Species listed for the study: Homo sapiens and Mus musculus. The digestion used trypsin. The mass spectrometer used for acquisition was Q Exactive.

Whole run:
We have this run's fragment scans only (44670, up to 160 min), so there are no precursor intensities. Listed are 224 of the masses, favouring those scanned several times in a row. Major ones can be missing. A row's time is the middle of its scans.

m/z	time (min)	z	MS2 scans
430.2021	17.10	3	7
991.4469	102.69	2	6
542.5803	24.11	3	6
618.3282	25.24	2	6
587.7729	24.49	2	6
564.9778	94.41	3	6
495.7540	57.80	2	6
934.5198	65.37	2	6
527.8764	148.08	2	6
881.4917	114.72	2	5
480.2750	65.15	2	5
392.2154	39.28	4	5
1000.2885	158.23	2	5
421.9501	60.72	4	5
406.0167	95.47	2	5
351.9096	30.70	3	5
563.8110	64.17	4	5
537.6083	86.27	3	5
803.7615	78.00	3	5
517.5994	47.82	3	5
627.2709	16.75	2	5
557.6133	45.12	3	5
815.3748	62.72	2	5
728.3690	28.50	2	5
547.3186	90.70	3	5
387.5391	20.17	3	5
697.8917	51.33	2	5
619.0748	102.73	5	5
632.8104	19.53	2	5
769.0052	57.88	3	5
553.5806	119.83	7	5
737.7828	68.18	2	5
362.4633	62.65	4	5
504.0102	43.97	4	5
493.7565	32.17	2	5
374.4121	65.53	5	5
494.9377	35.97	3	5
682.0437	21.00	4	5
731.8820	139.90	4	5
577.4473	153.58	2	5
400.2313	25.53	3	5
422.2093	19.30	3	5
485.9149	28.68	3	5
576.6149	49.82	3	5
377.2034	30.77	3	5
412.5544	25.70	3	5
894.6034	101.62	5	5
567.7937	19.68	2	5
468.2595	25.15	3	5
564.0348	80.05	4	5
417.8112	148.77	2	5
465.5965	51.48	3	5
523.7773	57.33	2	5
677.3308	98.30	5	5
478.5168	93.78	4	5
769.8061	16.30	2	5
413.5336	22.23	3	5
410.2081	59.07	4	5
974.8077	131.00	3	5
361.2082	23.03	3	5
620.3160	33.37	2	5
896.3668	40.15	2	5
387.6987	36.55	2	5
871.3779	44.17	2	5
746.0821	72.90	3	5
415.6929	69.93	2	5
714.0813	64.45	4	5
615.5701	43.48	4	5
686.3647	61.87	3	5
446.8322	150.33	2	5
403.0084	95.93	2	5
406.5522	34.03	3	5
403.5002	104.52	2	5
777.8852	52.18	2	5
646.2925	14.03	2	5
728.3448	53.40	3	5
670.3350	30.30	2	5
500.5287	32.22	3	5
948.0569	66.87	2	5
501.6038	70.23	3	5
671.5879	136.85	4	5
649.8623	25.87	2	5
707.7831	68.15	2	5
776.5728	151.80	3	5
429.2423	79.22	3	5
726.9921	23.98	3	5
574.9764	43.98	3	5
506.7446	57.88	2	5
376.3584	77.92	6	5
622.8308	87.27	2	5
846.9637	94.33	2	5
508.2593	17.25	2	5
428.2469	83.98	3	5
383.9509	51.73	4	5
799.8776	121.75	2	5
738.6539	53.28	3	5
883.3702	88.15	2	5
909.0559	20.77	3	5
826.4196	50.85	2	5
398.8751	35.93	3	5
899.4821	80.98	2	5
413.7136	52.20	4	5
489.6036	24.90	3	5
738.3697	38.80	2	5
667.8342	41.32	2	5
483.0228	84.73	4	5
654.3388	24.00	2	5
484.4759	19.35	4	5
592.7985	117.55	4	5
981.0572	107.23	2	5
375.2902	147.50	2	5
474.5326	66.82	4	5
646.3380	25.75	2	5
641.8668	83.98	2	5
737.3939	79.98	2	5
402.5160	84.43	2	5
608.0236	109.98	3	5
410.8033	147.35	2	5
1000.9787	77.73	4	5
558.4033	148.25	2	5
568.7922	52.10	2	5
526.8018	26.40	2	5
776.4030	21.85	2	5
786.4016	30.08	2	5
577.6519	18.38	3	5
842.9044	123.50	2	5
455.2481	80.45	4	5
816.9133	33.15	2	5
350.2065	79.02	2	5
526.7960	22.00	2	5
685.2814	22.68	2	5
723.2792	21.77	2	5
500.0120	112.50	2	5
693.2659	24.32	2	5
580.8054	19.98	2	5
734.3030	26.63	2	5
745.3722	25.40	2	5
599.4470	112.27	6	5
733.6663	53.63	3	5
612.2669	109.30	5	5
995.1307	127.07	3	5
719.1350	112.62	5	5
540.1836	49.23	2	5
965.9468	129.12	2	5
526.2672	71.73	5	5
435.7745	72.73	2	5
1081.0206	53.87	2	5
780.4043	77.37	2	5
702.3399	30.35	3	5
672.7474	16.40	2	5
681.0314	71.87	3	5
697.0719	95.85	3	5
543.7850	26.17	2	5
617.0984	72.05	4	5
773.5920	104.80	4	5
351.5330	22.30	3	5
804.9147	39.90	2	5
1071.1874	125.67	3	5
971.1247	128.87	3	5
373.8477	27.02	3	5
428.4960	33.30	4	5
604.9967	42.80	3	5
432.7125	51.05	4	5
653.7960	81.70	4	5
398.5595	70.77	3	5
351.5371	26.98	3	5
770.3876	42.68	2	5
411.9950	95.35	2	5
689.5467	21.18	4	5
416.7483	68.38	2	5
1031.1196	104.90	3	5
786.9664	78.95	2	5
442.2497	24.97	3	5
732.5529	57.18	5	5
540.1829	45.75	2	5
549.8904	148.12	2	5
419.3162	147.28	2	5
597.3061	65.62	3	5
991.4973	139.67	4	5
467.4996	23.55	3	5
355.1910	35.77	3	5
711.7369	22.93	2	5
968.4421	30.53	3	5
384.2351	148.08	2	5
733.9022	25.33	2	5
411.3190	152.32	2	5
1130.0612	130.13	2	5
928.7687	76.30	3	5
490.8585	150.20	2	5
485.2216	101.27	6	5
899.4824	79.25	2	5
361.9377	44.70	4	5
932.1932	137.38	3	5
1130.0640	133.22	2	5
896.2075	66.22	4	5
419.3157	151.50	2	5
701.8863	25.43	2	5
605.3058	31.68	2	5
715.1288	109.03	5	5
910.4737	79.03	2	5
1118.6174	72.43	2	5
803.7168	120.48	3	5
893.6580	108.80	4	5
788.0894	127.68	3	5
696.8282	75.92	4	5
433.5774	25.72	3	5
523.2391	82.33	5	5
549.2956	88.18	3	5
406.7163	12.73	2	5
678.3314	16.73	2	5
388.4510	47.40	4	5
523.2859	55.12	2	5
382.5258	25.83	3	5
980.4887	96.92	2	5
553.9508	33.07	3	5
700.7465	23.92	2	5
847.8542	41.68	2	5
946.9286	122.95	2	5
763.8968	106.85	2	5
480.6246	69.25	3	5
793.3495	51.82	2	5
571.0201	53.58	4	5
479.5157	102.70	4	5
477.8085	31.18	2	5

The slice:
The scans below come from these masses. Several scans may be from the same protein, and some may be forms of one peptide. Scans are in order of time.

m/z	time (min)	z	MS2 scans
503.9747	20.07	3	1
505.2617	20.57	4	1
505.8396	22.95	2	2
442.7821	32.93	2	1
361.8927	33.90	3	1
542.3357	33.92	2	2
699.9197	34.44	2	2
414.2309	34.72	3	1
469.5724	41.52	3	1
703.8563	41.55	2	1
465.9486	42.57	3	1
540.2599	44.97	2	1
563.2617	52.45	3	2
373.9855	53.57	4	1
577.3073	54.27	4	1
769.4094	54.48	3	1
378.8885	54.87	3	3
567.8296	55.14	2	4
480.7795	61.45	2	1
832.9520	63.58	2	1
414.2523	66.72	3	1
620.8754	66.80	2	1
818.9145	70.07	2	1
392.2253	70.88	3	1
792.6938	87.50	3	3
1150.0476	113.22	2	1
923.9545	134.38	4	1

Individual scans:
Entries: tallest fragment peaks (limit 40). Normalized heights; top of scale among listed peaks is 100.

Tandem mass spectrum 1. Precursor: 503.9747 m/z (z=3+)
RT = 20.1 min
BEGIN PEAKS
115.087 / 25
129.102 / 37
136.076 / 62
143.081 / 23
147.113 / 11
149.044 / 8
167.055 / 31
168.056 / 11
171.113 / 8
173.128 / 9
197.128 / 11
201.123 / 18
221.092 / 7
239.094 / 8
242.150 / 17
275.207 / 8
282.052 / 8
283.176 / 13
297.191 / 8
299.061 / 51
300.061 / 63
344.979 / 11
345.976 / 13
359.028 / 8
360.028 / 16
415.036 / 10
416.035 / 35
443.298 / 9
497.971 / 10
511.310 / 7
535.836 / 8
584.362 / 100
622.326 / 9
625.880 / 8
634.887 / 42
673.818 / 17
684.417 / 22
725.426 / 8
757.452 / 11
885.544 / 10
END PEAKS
Matched peaks:
m/z 115.087: a2
m/z 129.102: y1-H2O
m/z 143.081: b2
m/z 147.113: y1
m/z 242.150: b3
m/z 275.207: y2
m/z 283.176: int PGK
m/z 297.191: int PAK
m/z 443.298: y4
m/z 497.971: p-H2O³⁺
m/z 535.836: y11²⁺
m/z 584.362: y12²⁺
m/z 625.880: y13-H2O²⁺
m/z 634.887: y13²⁺
m/z 684.417: y14²⁺
m/z 757.452: y8
m/z 885.544: y9
ID: AAVTPGKKAAATPAKK
Chance of being right: 0.99
Protein: Nucleolin (NCL, P19338)

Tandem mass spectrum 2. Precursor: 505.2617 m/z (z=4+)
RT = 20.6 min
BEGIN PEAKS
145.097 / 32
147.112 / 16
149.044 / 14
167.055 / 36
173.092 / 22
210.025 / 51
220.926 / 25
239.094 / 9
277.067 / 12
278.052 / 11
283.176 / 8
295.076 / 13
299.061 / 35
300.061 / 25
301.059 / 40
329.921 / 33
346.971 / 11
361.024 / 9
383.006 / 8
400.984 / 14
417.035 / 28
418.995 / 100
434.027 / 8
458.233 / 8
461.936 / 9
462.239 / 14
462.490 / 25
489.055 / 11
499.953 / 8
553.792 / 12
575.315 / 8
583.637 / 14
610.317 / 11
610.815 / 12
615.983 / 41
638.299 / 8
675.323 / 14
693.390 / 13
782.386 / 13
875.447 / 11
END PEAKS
Matched peaks:
m/z 145.097: a2
m/z 147.112: y1
m/z 173.092: b2
m/z 283.176: int PGK
m/z 458.233: int KNTN
m/z 462.239: y19⁴⁺
m/z 462.490: y19⁴⁺+i
m/z 553.792: y11²⁺
m/z 575.315: y5
m/z 583.637: y18³⁺
m/z 610.815: y12²⁺
m/z 615.983: y19³⁺
m/z 782.386: y16²⁺
ID: ATPGKGSQANSGSATKNTNVK
Chance of being right: 0.90
Protein: Meiosis regulator and mRNA stability factor 1 (MARF1, Q9Y4F3)

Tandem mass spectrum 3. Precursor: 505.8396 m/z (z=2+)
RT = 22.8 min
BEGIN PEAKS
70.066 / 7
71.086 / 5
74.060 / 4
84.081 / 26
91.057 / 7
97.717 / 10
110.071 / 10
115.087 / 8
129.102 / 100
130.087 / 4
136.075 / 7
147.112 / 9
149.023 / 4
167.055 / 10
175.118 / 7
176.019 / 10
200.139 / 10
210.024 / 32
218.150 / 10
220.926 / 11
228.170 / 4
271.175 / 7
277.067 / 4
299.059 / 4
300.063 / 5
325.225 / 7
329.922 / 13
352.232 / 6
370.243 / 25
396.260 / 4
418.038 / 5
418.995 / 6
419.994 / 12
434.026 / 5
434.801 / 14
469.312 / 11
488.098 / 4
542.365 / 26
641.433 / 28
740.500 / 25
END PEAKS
Matched peaks:
m/z 70.066: imm. P
m/z 84.081: imm. K-NH3
m/z 115.087: a2
m/z 129.102: y1-H2O
m/z 130.087: y1-NH3
m/z 147.112: y1
m/z 200.139: y2-H2O
m/z 218.150: y2
m/z 271.175: b3
m/z 325.225: int PVK
m/z 352.232: b4-H2O
m/z 370.243: b4
m/z 396.260: int PVKA
m/z 434.801: y8²⁺
m/z 469.312: b5
m/z 542.365: y5
m/z 641.433: y6
m/z 740.500: y7
ID: AAKVVPVKAK
Chance of being right: 0.99
Protein: Nucleolin (NCL, P19338)

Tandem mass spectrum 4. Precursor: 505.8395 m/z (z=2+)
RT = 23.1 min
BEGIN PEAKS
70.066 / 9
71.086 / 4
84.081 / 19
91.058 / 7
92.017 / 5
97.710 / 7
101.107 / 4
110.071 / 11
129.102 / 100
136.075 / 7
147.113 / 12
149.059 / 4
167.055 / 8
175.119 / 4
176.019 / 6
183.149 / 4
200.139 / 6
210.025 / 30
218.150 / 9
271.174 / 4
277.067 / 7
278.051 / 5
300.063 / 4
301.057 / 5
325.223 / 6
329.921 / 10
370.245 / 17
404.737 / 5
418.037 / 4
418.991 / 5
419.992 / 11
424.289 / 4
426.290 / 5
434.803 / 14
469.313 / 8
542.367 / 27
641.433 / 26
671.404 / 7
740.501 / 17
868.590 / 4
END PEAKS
The same precursor as scan 3 and at about the same time. Shared peaks include scan 3's b4, b5, y1, y2, y5, y6, y7 and y8²⁺.
Matched peaks:
m/z 70.066: imm. P
m/z 84.081: imm. K-NH3
m/z 101.107: imm. K
m/z 129.102: y1-H2O
m/z 147.113: y1
m/z 200.139: y2-H2O
m/z 218.150: y2
m/z 271.174: b3
m/z 325.223: int PVK
m/z 370.245: b4
m/z 424.289: int KVVP
m/z 426.290: y8-NH3²⁺
m/z 434.803: y8²⁺
m/z 469.313: b5
m/z 542.367: y5
m/z 641.433: y6
m/z 740.501: y7
m/z 868.590: y8
ID: AAKVVPVKAK
Chance of being right: 0.99
Protein: Nucleolin (NCL, P19338)

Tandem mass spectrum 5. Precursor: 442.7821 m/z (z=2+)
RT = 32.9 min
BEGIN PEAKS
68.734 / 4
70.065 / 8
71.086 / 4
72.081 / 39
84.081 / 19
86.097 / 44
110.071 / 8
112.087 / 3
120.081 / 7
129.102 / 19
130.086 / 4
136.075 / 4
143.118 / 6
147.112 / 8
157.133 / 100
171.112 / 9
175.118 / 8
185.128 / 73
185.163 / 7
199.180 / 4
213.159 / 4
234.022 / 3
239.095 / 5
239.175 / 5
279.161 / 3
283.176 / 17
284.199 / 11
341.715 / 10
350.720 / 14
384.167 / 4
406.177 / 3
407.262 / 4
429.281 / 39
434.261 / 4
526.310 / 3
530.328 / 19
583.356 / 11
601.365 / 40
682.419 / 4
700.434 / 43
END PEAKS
Matched peaks:
m/z 70.065: imm. P
m/z 72.081: imm. V
m/z 84.081: imm. K-NH3
m/z 86.097: imm. L/I
m/z 129.102: y1-H2O
m/z 130.086: y1-NH3
m/z 143.118: int VA-CO
m/z 147.112: y1
m/z 157.133: a2
m/z 171.112: int VA
m/z 185.128: b2
m/z 185.163: int LV-CO
m/z 213.159: int LV
m/z 283.176: int PGK
m/z 284.199: b3
m/z 341.715: y7-H2O²⁺
m/z 350.720: y7²⁺
m/z 407.262: y8²⁺
m/z 429.281: y4
m/z 530.328: y5
m/z 583.356: y6-H2O
m/z 601.365: y6
m/z 682.419: y7-H2O
m/z 700.434: y7
ID: ALVATPGKK
Chance of being right: 0.99
Protein: Nucleolin (NCL, P19338)

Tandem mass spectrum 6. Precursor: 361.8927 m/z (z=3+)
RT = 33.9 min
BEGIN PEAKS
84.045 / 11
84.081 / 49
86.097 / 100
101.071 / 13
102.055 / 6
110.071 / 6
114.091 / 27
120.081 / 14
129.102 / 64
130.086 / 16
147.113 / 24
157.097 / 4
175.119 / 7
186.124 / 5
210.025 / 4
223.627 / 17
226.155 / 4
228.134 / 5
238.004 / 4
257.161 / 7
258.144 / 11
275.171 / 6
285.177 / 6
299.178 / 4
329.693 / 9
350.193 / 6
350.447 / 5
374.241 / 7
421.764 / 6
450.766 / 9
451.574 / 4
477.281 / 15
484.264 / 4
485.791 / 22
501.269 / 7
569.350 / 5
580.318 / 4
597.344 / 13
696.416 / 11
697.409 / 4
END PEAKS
Matched peaks:
m/z 84.045: imm. Q-NH3
m/z 84.081: imm. K-NH3
m/z 86.097: imm. L/I
m/z 101.071: imm. Q
m/z 129.102: y1-H2O
m/z 130.086: y1-NH3
m/z 147.113: y1
m/z 228.134: int VQ
m/z 257.161: y2-H2O
m/z 258.144: y2-NH3
m/z 275.171: y2
m/z 299.178: b5²⁺
m/z 374.241: y3
m/z 421.764: y7²⁺
m/z 477.281: y8-NH3²⁺
m/z 484.264: int QRQA
m/z 485.791: y8²⁺
m/z 569.350: a5
m/z 580.318: b5-NH3
m/z 597.344: b5
ID: IQRQAIVQK
Chance of being right: 0.99
Protein: Serine/threonine-protein kinase PRP4 homolog (PRP4K, Q13523)

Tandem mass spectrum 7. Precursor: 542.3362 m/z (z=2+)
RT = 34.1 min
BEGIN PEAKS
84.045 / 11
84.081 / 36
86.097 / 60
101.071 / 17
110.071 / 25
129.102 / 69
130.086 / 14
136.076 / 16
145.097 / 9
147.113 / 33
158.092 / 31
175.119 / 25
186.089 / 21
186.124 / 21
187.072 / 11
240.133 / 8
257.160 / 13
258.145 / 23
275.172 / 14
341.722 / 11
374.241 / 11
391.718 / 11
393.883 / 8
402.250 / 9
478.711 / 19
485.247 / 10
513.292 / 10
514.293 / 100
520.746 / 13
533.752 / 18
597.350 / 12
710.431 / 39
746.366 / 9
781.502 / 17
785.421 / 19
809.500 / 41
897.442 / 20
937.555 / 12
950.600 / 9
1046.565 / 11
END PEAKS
The same neutral mass as scan 6, at another charge and at about the same time. Recurring here: scan 6's b5, y1, y2 and y3.
Matched peaks:
m/z 84.045: imm. Q-NH3
m/z 84.081: imm. K-NH3
m/z 86.097: imm. L/I
m/z 101.071: imm. Q
m/z 129.102: y1-H2O
m/z 130.086: y1-NH3
m/z 147.113: y1
m/z 257.160: y2-H2O
m/z 258.145: y2-NH3
m/z 275.172: y2
m/z 374.241: y3
m/z 597.350: b5
m/z 710.431: b6
m/z 781.502: a7
m/z 809.500: b7
m/z 937.555: b8
ID: IQRQAIVQK
Chance of being right: 0.98
Protein: Serine/threonine-protein kinase PRP4 homolog (PRP4K, Q13523)

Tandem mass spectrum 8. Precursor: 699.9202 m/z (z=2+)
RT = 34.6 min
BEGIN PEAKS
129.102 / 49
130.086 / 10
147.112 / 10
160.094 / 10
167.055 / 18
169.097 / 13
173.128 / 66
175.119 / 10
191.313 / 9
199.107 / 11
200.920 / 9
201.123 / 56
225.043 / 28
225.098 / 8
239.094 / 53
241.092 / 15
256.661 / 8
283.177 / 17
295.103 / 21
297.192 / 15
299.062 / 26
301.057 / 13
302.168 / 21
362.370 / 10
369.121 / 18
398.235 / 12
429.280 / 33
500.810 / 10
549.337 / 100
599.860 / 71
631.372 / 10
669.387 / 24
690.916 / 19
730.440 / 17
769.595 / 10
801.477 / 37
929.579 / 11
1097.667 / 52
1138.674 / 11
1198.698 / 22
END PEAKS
Matched peaks:
m/z 129.102: y1-H2O
m/z 130.086: y1-NH3
m/z 147.112: y1
m/z 169.097: int PA
m/z 173.128: a2
m/z 199.107: int TP
m/z 201.123: b2
m/z 283.177: int PGK
m/z 297.192: int PAK
m/z 302.168: b3
m/z 398.235: int TPAK
m/z 429.280: y4
m/z 500.810: y10²⁺
m/z 549.337: y11²⁺
m/z 599.860: y12²⁺
m/z 631.372: y6
m/z 669.387: b7
m/z 690.916: p-H2O²⁺
m/z 730.440: y7
m/z 801.477: y8
m/z 929.579: y9
m/z 1097.667: y11
m/z 1198.698: y12
ID: TVTPAKAVTTPGKK
Chance of being right: 0.99
Protein: Nucleolin (NCL, P19338)

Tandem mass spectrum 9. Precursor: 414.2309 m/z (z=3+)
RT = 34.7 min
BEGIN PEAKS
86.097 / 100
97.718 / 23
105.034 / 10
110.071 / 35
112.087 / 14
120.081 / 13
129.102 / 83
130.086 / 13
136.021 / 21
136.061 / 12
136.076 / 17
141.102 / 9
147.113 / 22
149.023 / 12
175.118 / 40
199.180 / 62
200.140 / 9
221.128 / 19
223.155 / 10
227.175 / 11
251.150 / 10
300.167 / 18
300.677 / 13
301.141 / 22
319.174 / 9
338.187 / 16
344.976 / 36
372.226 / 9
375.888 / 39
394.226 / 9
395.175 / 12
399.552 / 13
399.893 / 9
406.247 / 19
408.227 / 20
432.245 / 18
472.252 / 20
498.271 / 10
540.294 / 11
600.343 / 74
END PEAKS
Matched peaks: -
ID: no confident match

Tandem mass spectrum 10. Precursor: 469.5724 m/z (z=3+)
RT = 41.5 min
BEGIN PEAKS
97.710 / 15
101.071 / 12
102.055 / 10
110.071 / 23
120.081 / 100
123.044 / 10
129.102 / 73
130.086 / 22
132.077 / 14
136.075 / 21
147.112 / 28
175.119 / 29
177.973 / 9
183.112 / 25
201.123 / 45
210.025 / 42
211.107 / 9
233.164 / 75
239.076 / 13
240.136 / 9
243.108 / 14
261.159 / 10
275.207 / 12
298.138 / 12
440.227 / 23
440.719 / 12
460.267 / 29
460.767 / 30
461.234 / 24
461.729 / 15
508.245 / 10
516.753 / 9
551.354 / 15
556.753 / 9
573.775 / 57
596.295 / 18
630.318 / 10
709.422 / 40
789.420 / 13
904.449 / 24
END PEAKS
Matched peaks:
m/z 101.071: imm. Q
m/z 102.055: imm. E
m/z 120.081: imm. F
m/z 129.102: y1-H2O
m/z 130.086: y1-NH3
m/z 147.112: y1
m/z 233.164: a2
m/z 261.159: b2
m/z 508.245: y9-NH3²⁺
m/z 516.753: y9²⁺
m/z 573.775: y10²⁺
m/z 630.318: y11²⁺
m/z 789.420: y7
m/z 904.449: y8
ID: FINQDSAERAQK
Chance of being right: 0.99
Protein: Meiosis regulator and mRNA stability factor 1 (MARF1, Q9Y4F3)

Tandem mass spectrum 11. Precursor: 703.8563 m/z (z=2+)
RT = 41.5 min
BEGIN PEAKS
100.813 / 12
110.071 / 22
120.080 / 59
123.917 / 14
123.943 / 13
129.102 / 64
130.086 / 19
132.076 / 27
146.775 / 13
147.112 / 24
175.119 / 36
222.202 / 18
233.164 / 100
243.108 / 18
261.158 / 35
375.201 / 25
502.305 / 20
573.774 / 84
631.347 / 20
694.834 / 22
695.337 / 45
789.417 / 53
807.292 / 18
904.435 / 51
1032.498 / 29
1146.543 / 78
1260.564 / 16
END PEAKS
Same neutral mass as scan 10, at another charge and at about the same time. Recurring here: that scan's b2, y1, y7, y8 and y10²⁺.
Matched peaks:
m/z 120.080: imm. F
m/z 129.102: y1-H2O
m/z 130.086: y1-NH3
m/z 147.112: y1
m/z 233.164: a2
m/z 243.108: int NQ
m/z 261.158: b2
m/z 375.201: b3
m/z 502.305: y4
m/z 573.774: y10²⁺
m/z 631.347: y5
m/z 695.337: p-NH3²⁺
m/z 789.417: y7
m/z 904.435: y8
m/z 1032.498: y9
m/z 1146.543: y10
ID: FINQDSAERAQK
Chance of being right: 0.99
Protein: Meiosis regulator and mRNA stability factor 1 (MARF1, Q9Y4F3)

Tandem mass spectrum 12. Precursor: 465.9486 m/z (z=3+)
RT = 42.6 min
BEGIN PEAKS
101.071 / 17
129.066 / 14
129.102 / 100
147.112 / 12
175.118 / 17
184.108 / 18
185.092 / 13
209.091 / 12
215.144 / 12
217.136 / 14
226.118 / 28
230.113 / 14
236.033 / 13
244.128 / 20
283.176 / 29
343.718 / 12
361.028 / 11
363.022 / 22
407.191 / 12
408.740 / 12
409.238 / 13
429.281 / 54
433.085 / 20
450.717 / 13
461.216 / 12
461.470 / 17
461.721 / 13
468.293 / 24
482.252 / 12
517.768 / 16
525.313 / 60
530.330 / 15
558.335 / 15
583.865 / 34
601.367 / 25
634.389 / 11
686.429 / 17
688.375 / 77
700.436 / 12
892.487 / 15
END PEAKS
Relative to scan 5, this peptide measures about 511.27 Da heavier. Recurring here: that scan's y1, y4, y5, y6 and y7.
Matched peaks:
m/z 101.071: a2
m/z 129.066: b2
m/z 129.102: y1-H2O
m/z 147.112: y1
m/z 215.144: y4²⁺
m/z 230.113: b3
m/z 283.176: int PGK
m/z 429.281: y4
m/z 530.330: y5
m/z 583.865: y12²⁺
m/z 601.367: y6
m/z 634.389: y13²⁺
m/z 700.436: y7
ID: GATPGKALVATPGKK
Chance of being right: 0.99
Protein: Nucleolin (NCL, P19338)

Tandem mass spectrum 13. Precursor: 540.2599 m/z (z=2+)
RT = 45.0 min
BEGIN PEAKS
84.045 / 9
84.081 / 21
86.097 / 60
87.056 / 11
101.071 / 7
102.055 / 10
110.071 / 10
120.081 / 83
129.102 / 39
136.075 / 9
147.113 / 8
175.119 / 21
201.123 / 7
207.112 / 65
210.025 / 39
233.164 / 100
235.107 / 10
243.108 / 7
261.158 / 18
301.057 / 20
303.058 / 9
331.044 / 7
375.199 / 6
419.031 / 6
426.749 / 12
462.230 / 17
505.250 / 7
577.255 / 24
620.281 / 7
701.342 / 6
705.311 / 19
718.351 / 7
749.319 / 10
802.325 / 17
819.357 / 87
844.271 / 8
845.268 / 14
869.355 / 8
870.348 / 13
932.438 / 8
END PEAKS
Compared with scan 10, this peptide measures about 327.19 Da lighter. Shared peaks include scan 10's b2. Moved by the same mass: scan 10's y7 to 462.230 (y4 here), y8 to 577.255 (y5 here).
Matched peaks:
m/z 84.045: imm. E-H2O
m/z 86.097: imm. L/I
m/z 87.056: imm. N
m/z 101.071: imm. Q
m/z 102.055: imm. E
m/z 120.081: imm. F
m/z 175.119: y1
m/z 233.164: a2
m/z 243.108: int NQ
m/z 261.158: b2
m/z 375.199: b3
m/z 462.230: y4
m/z 577.255: y5
m/z 705.311: b6
m/z 802.325: y7-NH3
m/z 819.357: y7
m/z 932.438: y8
ID: FINQDSAER
Chance of being right: 0.99
Protein: Meiosis regulator and mRNA stability factor 1 (MARF1, Q9Y4F3)

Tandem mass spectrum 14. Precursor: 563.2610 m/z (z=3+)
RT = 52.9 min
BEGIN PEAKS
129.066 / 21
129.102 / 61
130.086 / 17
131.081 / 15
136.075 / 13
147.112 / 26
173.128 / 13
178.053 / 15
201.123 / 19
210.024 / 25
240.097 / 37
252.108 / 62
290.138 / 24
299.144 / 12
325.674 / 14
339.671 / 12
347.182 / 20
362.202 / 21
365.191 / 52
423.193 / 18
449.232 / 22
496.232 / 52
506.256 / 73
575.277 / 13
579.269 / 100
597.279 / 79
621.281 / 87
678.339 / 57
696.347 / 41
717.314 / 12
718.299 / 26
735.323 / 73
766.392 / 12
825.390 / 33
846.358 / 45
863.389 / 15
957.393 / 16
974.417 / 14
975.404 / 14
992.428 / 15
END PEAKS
Matched peaks:
m/z 129.102: y1-H2O
m/z 130.086: y1-NH3
m/z 147.112: y1
m/z 173.128: int TV-CO
m/z 201.123: int TV
m/z 252.108: b2
m/z 290.138: b5-H2O²⁺
m/z 299.144: b5²⁺
m/z 339.671: b6-H2O²⁺
m/z 347.182: b3-H2O
m/z 362.202: y3
m/z 365.191: b3
m/z 423.193: y8-H2O²⁺
m/z 449.232: y4
m/z 496.232: b4
m/z 506.256: y5
m/z 579.269: b5-H2O
m/z 597.279: b5
m/z 621.281: y6
m/z 678.339: b6-H2O
m/z 696.347: b6
m/z 717.314: y7-H2O
m/z 718.299: y7-NH3
m/z 735.323: y7
m/z 825.390: b7
m/z 846.358: y8-NH3
m/z 863.389: y8
m/z 974.417: y9-H2O
m/z 975.404: y9-NH3
m/z 992.428: y9
ID: HNLMTVEQNN[Deamidated]GSSQK
Chance of being right: 0.99
Protein: Serine/threonine-protein kinase PRP4 homolog (PRP4K, Q13523)

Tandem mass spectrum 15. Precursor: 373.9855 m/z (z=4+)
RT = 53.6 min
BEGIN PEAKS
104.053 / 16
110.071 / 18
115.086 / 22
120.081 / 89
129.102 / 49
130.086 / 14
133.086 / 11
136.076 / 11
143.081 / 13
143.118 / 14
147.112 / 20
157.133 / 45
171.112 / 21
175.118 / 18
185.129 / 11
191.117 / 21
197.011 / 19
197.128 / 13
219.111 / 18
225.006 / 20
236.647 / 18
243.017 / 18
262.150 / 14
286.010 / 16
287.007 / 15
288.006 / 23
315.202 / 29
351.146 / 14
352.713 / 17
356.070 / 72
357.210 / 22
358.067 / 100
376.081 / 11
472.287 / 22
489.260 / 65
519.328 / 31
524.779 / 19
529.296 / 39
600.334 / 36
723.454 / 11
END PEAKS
Matched peaks:
m/z 129.102: y1-H2O
m/z 130.086: y1-NH3
m/z 147.112: y1
m/z 157.133: a2
m/z 185.129: b2
m/z 315.202: y3
m/z 519.328: y11²⁺
ID: ALVATPGKKGAAIPAK
Chance of being right: 0.90
Protein: Nucleolin (NCL, P19338)

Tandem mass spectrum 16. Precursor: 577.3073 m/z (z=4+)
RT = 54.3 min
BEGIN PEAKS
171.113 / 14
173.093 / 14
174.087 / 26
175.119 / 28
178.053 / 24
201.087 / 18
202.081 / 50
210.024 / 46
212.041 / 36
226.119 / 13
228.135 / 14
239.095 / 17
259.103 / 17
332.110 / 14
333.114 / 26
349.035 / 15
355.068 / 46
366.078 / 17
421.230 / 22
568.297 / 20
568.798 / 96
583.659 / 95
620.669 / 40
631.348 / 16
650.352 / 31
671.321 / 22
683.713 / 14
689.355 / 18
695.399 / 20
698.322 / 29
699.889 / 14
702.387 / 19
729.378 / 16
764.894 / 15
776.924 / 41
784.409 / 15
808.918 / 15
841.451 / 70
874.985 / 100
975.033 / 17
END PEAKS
Matched peaks:
m/z 171.113: int VA
m/z 173.093: int AE-CO
m/z 174.087: a2
m/z 175.119: y1
m/z 201.087: int AE
m/z 202.081: b2
m/z 228.135: int NL
m/z 259.103: b3
m/z 421.230: y11³⁺
m/z 583.659: y15³⁺
m/z 631.348: y11²⁺
m/z 650.352: y17³⁺
m/z 689.355: y6
m/z 695.399: y12²⁺
m/z 702.387: y19³⁺
m/z 776.924: y13²⁺
m/z 874.985: y15²⁺
m/z 975.033: y17²⁺
ID: NSGVAEPVYKTSQKKENLSAR
Chance of being right: 0.90
Protein: Meiosis regulator and mRNA stability factor 1 (MARF1, Q9Y4F3)

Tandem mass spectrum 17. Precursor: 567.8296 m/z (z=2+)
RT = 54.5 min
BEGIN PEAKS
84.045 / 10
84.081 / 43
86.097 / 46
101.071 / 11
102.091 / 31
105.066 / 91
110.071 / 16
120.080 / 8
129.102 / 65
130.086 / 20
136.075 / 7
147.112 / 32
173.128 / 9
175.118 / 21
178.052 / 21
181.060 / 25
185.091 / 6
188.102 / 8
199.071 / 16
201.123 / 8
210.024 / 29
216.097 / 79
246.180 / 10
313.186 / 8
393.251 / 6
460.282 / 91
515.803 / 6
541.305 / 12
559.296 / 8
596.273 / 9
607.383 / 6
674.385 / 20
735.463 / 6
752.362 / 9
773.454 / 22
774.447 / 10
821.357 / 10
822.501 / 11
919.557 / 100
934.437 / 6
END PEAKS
Matched peaks:
m/z 84.045: imm. Q-NH3
m/z 84.081: imm. K-NH3
m/z 86.097: imm. L/I
m/z 101.071: imm. Q
m/z 120.080: imm. F
m/z 129.102: y1-H2O
m/z 130.086: y1-NH3
m/z 147.112: y1
m/z 185.091: int PS
m/z 188.102: a2
m/z 199.071: b2-NH3
m/z 216.097: b2
m/z 246.180: y2
m/z 313.186: int PSK
m/z 393.251: y3
m/z 460.282: y8²⁺
m/z 515.803: y9-NH3²⁺
m/z 607.383: y5
m/z 674.385: int PSKTLF
m/z 822.501: y7
m/z 919.557: y8
ID: SQPSKTLFVK
Chance of being right: 0.99
Protein: Nucleolin (NCL, P19338)

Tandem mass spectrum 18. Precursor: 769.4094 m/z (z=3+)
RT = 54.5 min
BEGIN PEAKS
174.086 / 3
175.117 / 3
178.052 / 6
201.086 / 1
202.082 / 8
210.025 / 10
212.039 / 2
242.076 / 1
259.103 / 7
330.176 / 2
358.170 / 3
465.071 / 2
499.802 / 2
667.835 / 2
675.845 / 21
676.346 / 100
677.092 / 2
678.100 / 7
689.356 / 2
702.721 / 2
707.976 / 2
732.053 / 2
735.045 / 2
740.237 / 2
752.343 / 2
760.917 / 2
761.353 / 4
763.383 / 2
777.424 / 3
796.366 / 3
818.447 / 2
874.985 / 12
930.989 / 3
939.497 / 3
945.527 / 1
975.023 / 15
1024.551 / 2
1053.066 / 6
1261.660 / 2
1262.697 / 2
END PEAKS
The same neutral mass as scan 16, at another charge and at about the same time. Recurring here: that scan's b2, b3, y1, y6, y15²⁺ and y17²⁺.
Matched peaks:
m/z 174.086: a2
m/z 175.117: y1
m/z 202.082: b2
m/z 242.076: b3-NH3
m/z 259.103: b3
m/z 330.176: a4
m/z 358.170: b4
m/z 689.356: y6
m/z 874.985: y15²⁺
m/z 939.497: y16²⁺
m/z 975.023: y17²⁺
m/z 1024.551: y18²⁺
m/z 1053.066: y19²⁺
ID: NSGVAEPVYKTSQKKENLSAR
Chance of being right: 0.90
Protein: Meiosis regulator and mRNA stability factor 1 (MARF1, Q9Y4F3)

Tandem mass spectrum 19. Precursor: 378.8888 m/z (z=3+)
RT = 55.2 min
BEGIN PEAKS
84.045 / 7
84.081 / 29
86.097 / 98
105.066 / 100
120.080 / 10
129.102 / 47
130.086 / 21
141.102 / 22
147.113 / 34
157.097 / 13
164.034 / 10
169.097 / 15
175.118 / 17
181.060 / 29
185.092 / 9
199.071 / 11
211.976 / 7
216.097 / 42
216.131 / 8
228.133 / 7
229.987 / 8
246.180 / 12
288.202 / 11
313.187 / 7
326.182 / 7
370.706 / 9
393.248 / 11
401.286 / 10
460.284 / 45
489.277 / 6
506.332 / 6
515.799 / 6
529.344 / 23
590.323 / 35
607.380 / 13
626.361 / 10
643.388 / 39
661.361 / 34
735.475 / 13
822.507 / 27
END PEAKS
The same neutral mass as scan 17, at another charge. Shared peaks include that scan's b2, y1, y2, y3, y5, y7 and y8²⁺.
Matched peaks:
m/z 84.045: imm. Q-NH3
m/z 84.081: imm. K-NH3
m/z 86.097: imm. L/I
m/z 120.080: imm. F
m/z 129.102: y1-H2O
m/z 130.086: y1-NH3
m/z 147.113: y1
m/z 157.097: int PS-CO
m/z 185.092: int PS
m/z 199.071: b2-NH3
m/z 216.097: b2
m/z 246.180: y2
m/z 313.187: int PSK
m/z 393.248: y3
m/z 460.284: y8²⁺
m/z 506.332: y4
m/z 515.799: y9-NH3²⁺
m/z 607.380: y5
m/z 735.475: y6
m/z 822.507: y7
ID: SQPSKTLFVK
Chance of being right: 0.99
Protein: Nucleolin (NCL, P19338)

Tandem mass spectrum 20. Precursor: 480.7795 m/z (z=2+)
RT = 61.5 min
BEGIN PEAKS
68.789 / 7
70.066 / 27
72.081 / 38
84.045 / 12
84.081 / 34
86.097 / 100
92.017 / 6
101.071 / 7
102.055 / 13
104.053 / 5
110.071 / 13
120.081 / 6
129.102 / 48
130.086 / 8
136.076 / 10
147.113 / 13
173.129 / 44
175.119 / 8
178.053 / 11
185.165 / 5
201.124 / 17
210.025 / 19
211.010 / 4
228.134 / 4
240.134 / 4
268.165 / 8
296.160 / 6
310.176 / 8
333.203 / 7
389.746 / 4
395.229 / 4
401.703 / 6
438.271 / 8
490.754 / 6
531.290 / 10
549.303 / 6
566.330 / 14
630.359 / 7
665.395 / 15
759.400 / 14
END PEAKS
Matched peaks:
m/z 72.081: imm. V
m/z 84.045: a1
m/z 84.081: imm. K-NH3
m/z 86.097: imm. L/I
m/z 101.071: imm. Q
m/z 129.102: y1-H2O
m/z 130.086: y1-NH3
m/z 136.076: imm. Y
m/z 147.113: y1
m/z 228.134: int VQ
m/z 268.165: a3
m/z 296.160: b3
m/z 310.176: y2
m/z 333.203: y5²⁺
m/z 389.746: y6²⁺
m/z 395.229: b4
m/z 438.271: y3
m/z 549.303: y4-NH3
m/z 566.330: y4
m/z 665.395: y5
ID: [Gln->pyro-Glu]-QAIVQKYK
Chance of being right: 0.99
Protein: Serine/threonine-protein kinase PRP4 homolog (PRP4K, Q13523)

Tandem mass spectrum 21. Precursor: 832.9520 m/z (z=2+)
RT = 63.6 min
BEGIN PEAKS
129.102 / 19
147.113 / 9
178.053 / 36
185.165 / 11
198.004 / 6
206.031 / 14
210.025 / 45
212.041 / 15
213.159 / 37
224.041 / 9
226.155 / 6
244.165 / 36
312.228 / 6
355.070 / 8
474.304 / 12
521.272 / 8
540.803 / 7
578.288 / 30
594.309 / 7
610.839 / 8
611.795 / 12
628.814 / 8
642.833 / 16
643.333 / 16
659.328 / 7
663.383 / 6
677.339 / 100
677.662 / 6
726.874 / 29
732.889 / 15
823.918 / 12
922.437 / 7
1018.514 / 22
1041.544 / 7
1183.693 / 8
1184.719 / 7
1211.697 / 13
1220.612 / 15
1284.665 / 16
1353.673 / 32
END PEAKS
Matched peaks:
m/z 129.102: y1-H2O
m/z 147.113: y1
m/z 185.165: a2
m/z 213.159: b2
m/z 226.155: y2-H2O
m/z 244.165: y2
m/z 312.228: b3
m/z 578.288: y12²⁺
m/z 628.814: y13²⁺
m/z 677.339: y14²⁺
m/z 726.874: y15²⁺
m/z 1018.514: y11
m/z 1353.673: y14
ID: LVVPTHGNSSAAVSTPK
Chance of being right: 0.90
Protein: Meiosis regulator and mRNA stability factor 1 (MARF1, Q9Y4F3)

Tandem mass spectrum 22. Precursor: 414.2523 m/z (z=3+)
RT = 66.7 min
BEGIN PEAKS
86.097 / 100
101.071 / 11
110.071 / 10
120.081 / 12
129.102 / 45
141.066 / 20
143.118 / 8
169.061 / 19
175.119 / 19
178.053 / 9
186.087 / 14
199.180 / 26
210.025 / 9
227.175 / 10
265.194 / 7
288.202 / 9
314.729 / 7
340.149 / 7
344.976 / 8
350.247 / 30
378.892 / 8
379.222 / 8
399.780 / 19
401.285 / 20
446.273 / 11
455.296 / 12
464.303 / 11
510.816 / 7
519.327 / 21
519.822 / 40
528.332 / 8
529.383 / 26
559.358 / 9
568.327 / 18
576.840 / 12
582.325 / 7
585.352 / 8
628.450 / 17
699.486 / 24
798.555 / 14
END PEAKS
Matched peaks:
m/z 86.097: imm. L/I
m/z 101.071: imm. Q
m/z 169.061: b2-NH3
m/z 175.119: y1
m/z 186.087: b2
m/z 199.180: int II-CO
m/z 227.175: int II
m/z 265.194: y4²⁺
m/z 288.202: y2
m/z 314.729: y5²⁺
m/z 350.247: y6²⁺
m/z 399.780: y7²⁺
m/z 401.285: y3
m/z 455.296: y8-H2O²⁺
m/z 464.303: y8²⁺
m/z 519.327: y9-H2O²⁺
m/z 519.822: y9-NH3²⁺
m/z 528.332: y9²⁺
m/z 529.383: y4
m/z 576.840: y10-NH3²⁺
m/z 585.352: y10²⁺
m/z 628.450: y5
m/z 699.486: y6
m/z 798.555: y7
ID: ANQEVAVKIIR
Chance of being right: 0.99
Protein: Serine/threonine-protein kinase PRP4 homolog (PRP4K, Q13523)

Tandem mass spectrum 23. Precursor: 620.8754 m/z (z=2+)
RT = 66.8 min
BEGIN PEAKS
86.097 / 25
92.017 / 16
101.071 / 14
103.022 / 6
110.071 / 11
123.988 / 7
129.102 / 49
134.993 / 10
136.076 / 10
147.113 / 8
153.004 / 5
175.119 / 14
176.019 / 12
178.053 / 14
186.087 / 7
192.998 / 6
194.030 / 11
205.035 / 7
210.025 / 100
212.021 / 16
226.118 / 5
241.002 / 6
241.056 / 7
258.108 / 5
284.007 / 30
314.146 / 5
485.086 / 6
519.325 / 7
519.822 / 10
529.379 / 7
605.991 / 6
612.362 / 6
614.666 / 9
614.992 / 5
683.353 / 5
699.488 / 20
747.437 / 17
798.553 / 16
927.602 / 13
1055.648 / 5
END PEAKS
The same neutral mass as scan 22, in a different charge state and at about the same time. The peaks in common include scan 22's b2, y1, y4, y6 and y7.
Matched peaks:
m/z 86.097: imm. L/I
m/z 101.071: imm. Q
m/z 175.119: y1
m/z 186.087: b2
m/z 314.146: b3
m/z 519.325: y9-H2O²⁺
m/z 519.822: y9-NH3²⁺
m/z 529.379: y4
m/z 612.362: p-NH3²⁺
m/z 699.488: y6
m/z 798.553: y7
m/z 927.602: y8
m/z 1055.648: y9
ID: ANQEVAVKIIR
Chance of being right: 0.99
Protein: Serine/threonine-protein kinase PRP4 homolog (PRP4K, Q13523)

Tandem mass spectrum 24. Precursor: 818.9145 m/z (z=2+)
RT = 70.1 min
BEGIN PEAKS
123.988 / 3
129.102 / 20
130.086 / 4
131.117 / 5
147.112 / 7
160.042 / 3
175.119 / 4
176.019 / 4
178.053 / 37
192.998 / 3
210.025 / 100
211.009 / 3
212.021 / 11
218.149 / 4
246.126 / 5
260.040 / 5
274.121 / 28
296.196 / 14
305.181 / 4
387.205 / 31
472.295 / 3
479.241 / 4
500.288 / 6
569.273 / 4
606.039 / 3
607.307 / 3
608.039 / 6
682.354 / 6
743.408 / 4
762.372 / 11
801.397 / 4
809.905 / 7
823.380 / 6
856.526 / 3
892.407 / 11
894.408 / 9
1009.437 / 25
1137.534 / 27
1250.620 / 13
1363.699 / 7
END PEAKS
Matched peaks:
m/z 129.102: y1-H2O
m/z 130.086: y1-NH3
m/z 147.112: y1
m/z 218.149: y2
m/z 246.126: a2
m/z 274.121: b2
m/z 305.181: y3
m/z 387.205: b3
m/z 472.295: a4
m/z 479.241: y5
m/z 500.288: b4
m/z 569.273: y11²⁺
m/z 607.307: y6
m/z 682.354: y13²⁺
m/z 743.408: b6
m/z 762.372: y14²⁺
m/z 809.905: p-H2O²⁺
m/z 823.380: y8
m/z 894.408: y9
m/z 1009.437: y10
m/z 1137.534: y11
m/z 1250.620: y12
m/z 1363.699: y13
ID: LC[Carbamidomethyl]LIKDASEQSSSAK
Chance of being right: 0.99
Protein: Meiosis regulator and mRNA stability factor 1 (MARF1, Q9Y4F3)

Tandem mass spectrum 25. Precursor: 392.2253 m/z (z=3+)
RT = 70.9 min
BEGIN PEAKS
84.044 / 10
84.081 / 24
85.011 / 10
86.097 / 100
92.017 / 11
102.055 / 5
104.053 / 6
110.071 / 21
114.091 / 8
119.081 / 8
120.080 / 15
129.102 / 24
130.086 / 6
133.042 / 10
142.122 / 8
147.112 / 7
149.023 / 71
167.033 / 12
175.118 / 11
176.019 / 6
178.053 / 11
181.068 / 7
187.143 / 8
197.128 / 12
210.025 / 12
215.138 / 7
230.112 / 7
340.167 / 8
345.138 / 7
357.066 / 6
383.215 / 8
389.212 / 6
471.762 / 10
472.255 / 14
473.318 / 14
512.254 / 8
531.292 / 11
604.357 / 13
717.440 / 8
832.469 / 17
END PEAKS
Matched peaks:
m/z 84.044: imm. Q-NH3
m/z 84.081: imm. K-NH3
m/z 86.097: imm. L/I
m/z 104.053: imm. M
m/z 175.118: y1
m/z 187.143: a2
m/z 197.128: b2-H2O
m/z 215.138: b2
m/z 230.112: int TQ
m/z 345.138: int TQD
m/z 471.762: y8-H2O²⁺
m/z 472.255: y8-NH3²⁺
m/z 473.318: y4
m/z 531.292: y9²⁺
m/z 604.357: y5
m/z 717.440: y6
m/z 832.469: y7
ID: ITQDLMAKVR
Chance of being right: 0.99
Protein: Splicing factor, suppressor of white-apricot homolog (SFSWAP, Q12872)

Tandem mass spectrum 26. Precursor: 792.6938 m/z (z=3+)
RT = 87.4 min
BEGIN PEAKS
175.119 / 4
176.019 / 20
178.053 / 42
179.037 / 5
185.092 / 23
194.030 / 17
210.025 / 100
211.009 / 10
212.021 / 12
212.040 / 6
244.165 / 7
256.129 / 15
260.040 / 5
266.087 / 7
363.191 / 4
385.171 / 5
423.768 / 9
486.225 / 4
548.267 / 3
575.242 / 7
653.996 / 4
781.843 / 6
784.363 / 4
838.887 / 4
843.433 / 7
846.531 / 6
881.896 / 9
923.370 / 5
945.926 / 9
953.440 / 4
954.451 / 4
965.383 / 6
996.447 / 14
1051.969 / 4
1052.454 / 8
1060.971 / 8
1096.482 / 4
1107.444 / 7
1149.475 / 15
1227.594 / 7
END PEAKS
Matched peaks:
m/z 185.092: b2
m/z 256.129: b3
m/z 363.191: y3
m/z 385.171: b4
m/z 486.225: b5
m/z 548.267: y5
m/z 575.242: y10²⁺
m/z 781.843: y13²⁺
m/z 784.363: b14-NH3²⁺
m/z 881.896: y15²⁺
m/z 923.370: y8
m/z 945.926: y16²⁺
m/z 996.447: y17²⁺
m/z 1051.969: y18-H2O²⁺
m/z 1052.454: y18-NH3²⁺
m/z 1060.971: y18²⁺
m/z 1096.482: y19²⁺
m/z 1149.475: y10
m/z 1227.594: b11
ID: [Acetyl]-AAAETQSLREQPEMEDANSEK
Chance of being right: 0.99
Protein: Serine/threonine-protein kinase PRP4 homolog (PRP4K, Q13523)

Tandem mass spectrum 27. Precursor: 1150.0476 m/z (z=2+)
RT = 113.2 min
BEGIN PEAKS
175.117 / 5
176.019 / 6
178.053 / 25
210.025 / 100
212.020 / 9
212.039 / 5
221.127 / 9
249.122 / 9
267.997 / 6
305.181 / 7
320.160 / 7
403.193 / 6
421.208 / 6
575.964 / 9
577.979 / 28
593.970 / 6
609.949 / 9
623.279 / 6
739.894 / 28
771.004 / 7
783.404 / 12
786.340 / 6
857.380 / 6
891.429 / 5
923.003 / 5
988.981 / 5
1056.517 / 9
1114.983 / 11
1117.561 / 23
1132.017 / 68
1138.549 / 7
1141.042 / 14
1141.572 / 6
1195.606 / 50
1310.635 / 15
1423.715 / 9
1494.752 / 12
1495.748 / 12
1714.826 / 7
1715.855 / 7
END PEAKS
Matched peaks:
m/z 221.127: a2
m/z 249.122: b2
m/z 305.181: y3
m/z 320.160: b3
m/z 403.193: b4-H2O
m/z 421.208: b4
m/z 623.279: b6-H2O
m/z 783.404: y7
m/z 786.340: b7-H2O
m/z 857.380: b8-H2O
m/z 1141.042: p-NH3²⁺
m/z 1195.606: y11
m/z 1310.635: y12
m/z 1423.715: y13
m/z 1494.752: y14
m/z 1495.748: y14+i
m/z 1714.826: y16
ID: TFATYGYALDPSLDNHQVSAK isolated at M+1
Chance of being right: 0.90
Protein: Pre-mRNA-processing factor 17 (CDC40, O60508)

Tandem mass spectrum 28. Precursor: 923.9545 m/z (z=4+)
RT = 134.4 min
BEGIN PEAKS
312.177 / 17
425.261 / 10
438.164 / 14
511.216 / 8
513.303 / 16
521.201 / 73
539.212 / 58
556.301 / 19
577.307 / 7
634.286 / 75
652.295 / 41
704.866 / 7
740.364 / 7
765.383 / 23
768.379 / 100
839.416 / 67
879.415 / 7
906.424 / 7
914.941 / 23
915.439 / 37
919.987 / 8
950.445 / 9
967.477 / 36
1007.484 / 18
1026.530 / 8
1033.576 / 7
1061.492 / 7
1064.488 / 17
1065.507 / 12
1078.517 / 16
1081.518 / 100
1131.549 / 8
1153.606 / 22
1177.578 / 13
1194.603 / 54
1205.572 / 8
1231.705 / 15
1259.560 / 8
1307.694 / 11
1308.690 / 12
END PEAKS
Matched peaks: -
ID: unknown

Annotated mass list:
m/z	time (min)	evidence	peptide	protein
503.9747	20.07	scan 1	AAVTPGKKAAATPAKK	NCL
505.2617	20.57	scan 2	ATPGKGSQANSGSATKNTNVK	MARF1
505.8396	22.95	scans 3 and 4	AAKVVPVKAK	NCL
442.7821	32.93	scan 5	ALVATPGKK	NCL
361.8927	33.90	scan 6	IQRQAIVQK	PRP4K
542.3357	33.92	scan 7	IQRQAIVQK	PRP4K
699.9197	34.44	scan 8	TVTPAKAVTTPGKK	NCL
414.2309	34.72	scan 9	unassigned	-
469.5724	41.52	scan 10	FINQDSAERAQK	MARF1
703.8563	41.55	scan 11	FINQDSAERAQK	MARF1
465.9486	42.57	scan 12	GATPGKALVATPGKK	NCL
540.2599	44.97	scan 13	FINQDSAER	MARF1
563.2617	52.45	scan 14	HNLMTVEQNN[Deamidated]GSSQK	PRP4K
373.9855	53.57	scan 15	ALVATPGKKGAAIPAK	NCL
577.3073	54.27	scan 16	NSGVAEPVYKTSQKKENLSAR	MARF1
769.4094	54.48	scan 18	NSGVAEPVYKTSQKKENLSAR	MARF1
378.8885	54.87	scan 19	SQPSKTLFVK	NCL
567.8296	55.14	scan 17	SQPSKTLFVK	NCL
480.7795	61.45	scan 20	[Gln->pyro-Glu]-QAIVQKYK	PRP4K
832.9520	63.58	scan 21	LVVPTHGNSSAAVSTPK	MARF1
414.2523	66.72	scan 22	ANQEVAVKIIR	PRP4K
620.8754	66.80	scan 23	ANQEVAVKIIR	PRP4K
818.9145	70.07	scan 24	LC[Carbamidomethyl]LIKDASEQSSSAK	MARF1
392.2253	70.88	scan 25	ITQDLMAKVR	SFSWAP
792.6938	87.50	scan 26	[Acetyl]-AAAETQSLREQPEMEDANSEK	PRP4K
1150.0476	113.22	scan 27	TFATYGYALDPSLDNHQVSAK isolated at M+1	CDC40
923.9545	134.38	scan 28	unassigned	-

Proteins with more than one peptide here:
- Scans 1, 3, 4, 5, 8, 12, 15, 17 and 19: 7 peptides of Nucleolin (NCL, P19338). These scans cover residues 81-132, 221-230 and 568-577 of its 710 residues.
- Scans 2, 10, 11, 13, 16, 18, 21 and 24: 6 peptides of Meiosis regulator and mRNA stability factor 1 (MARF1, Q9Y4F3). These scans cover residues 555-566, 613-648 and 674-711 of its 1742 residues.
- Scans 6, 7, 14, 20, 22, 23 and 26: 5 peptides of Serine/threonine-protein kinase PRP4 homolog (PRP4K, Q13523). These scans cover residues 2-22, 543-553, 611-625 and 710-720 of its 1007 residues.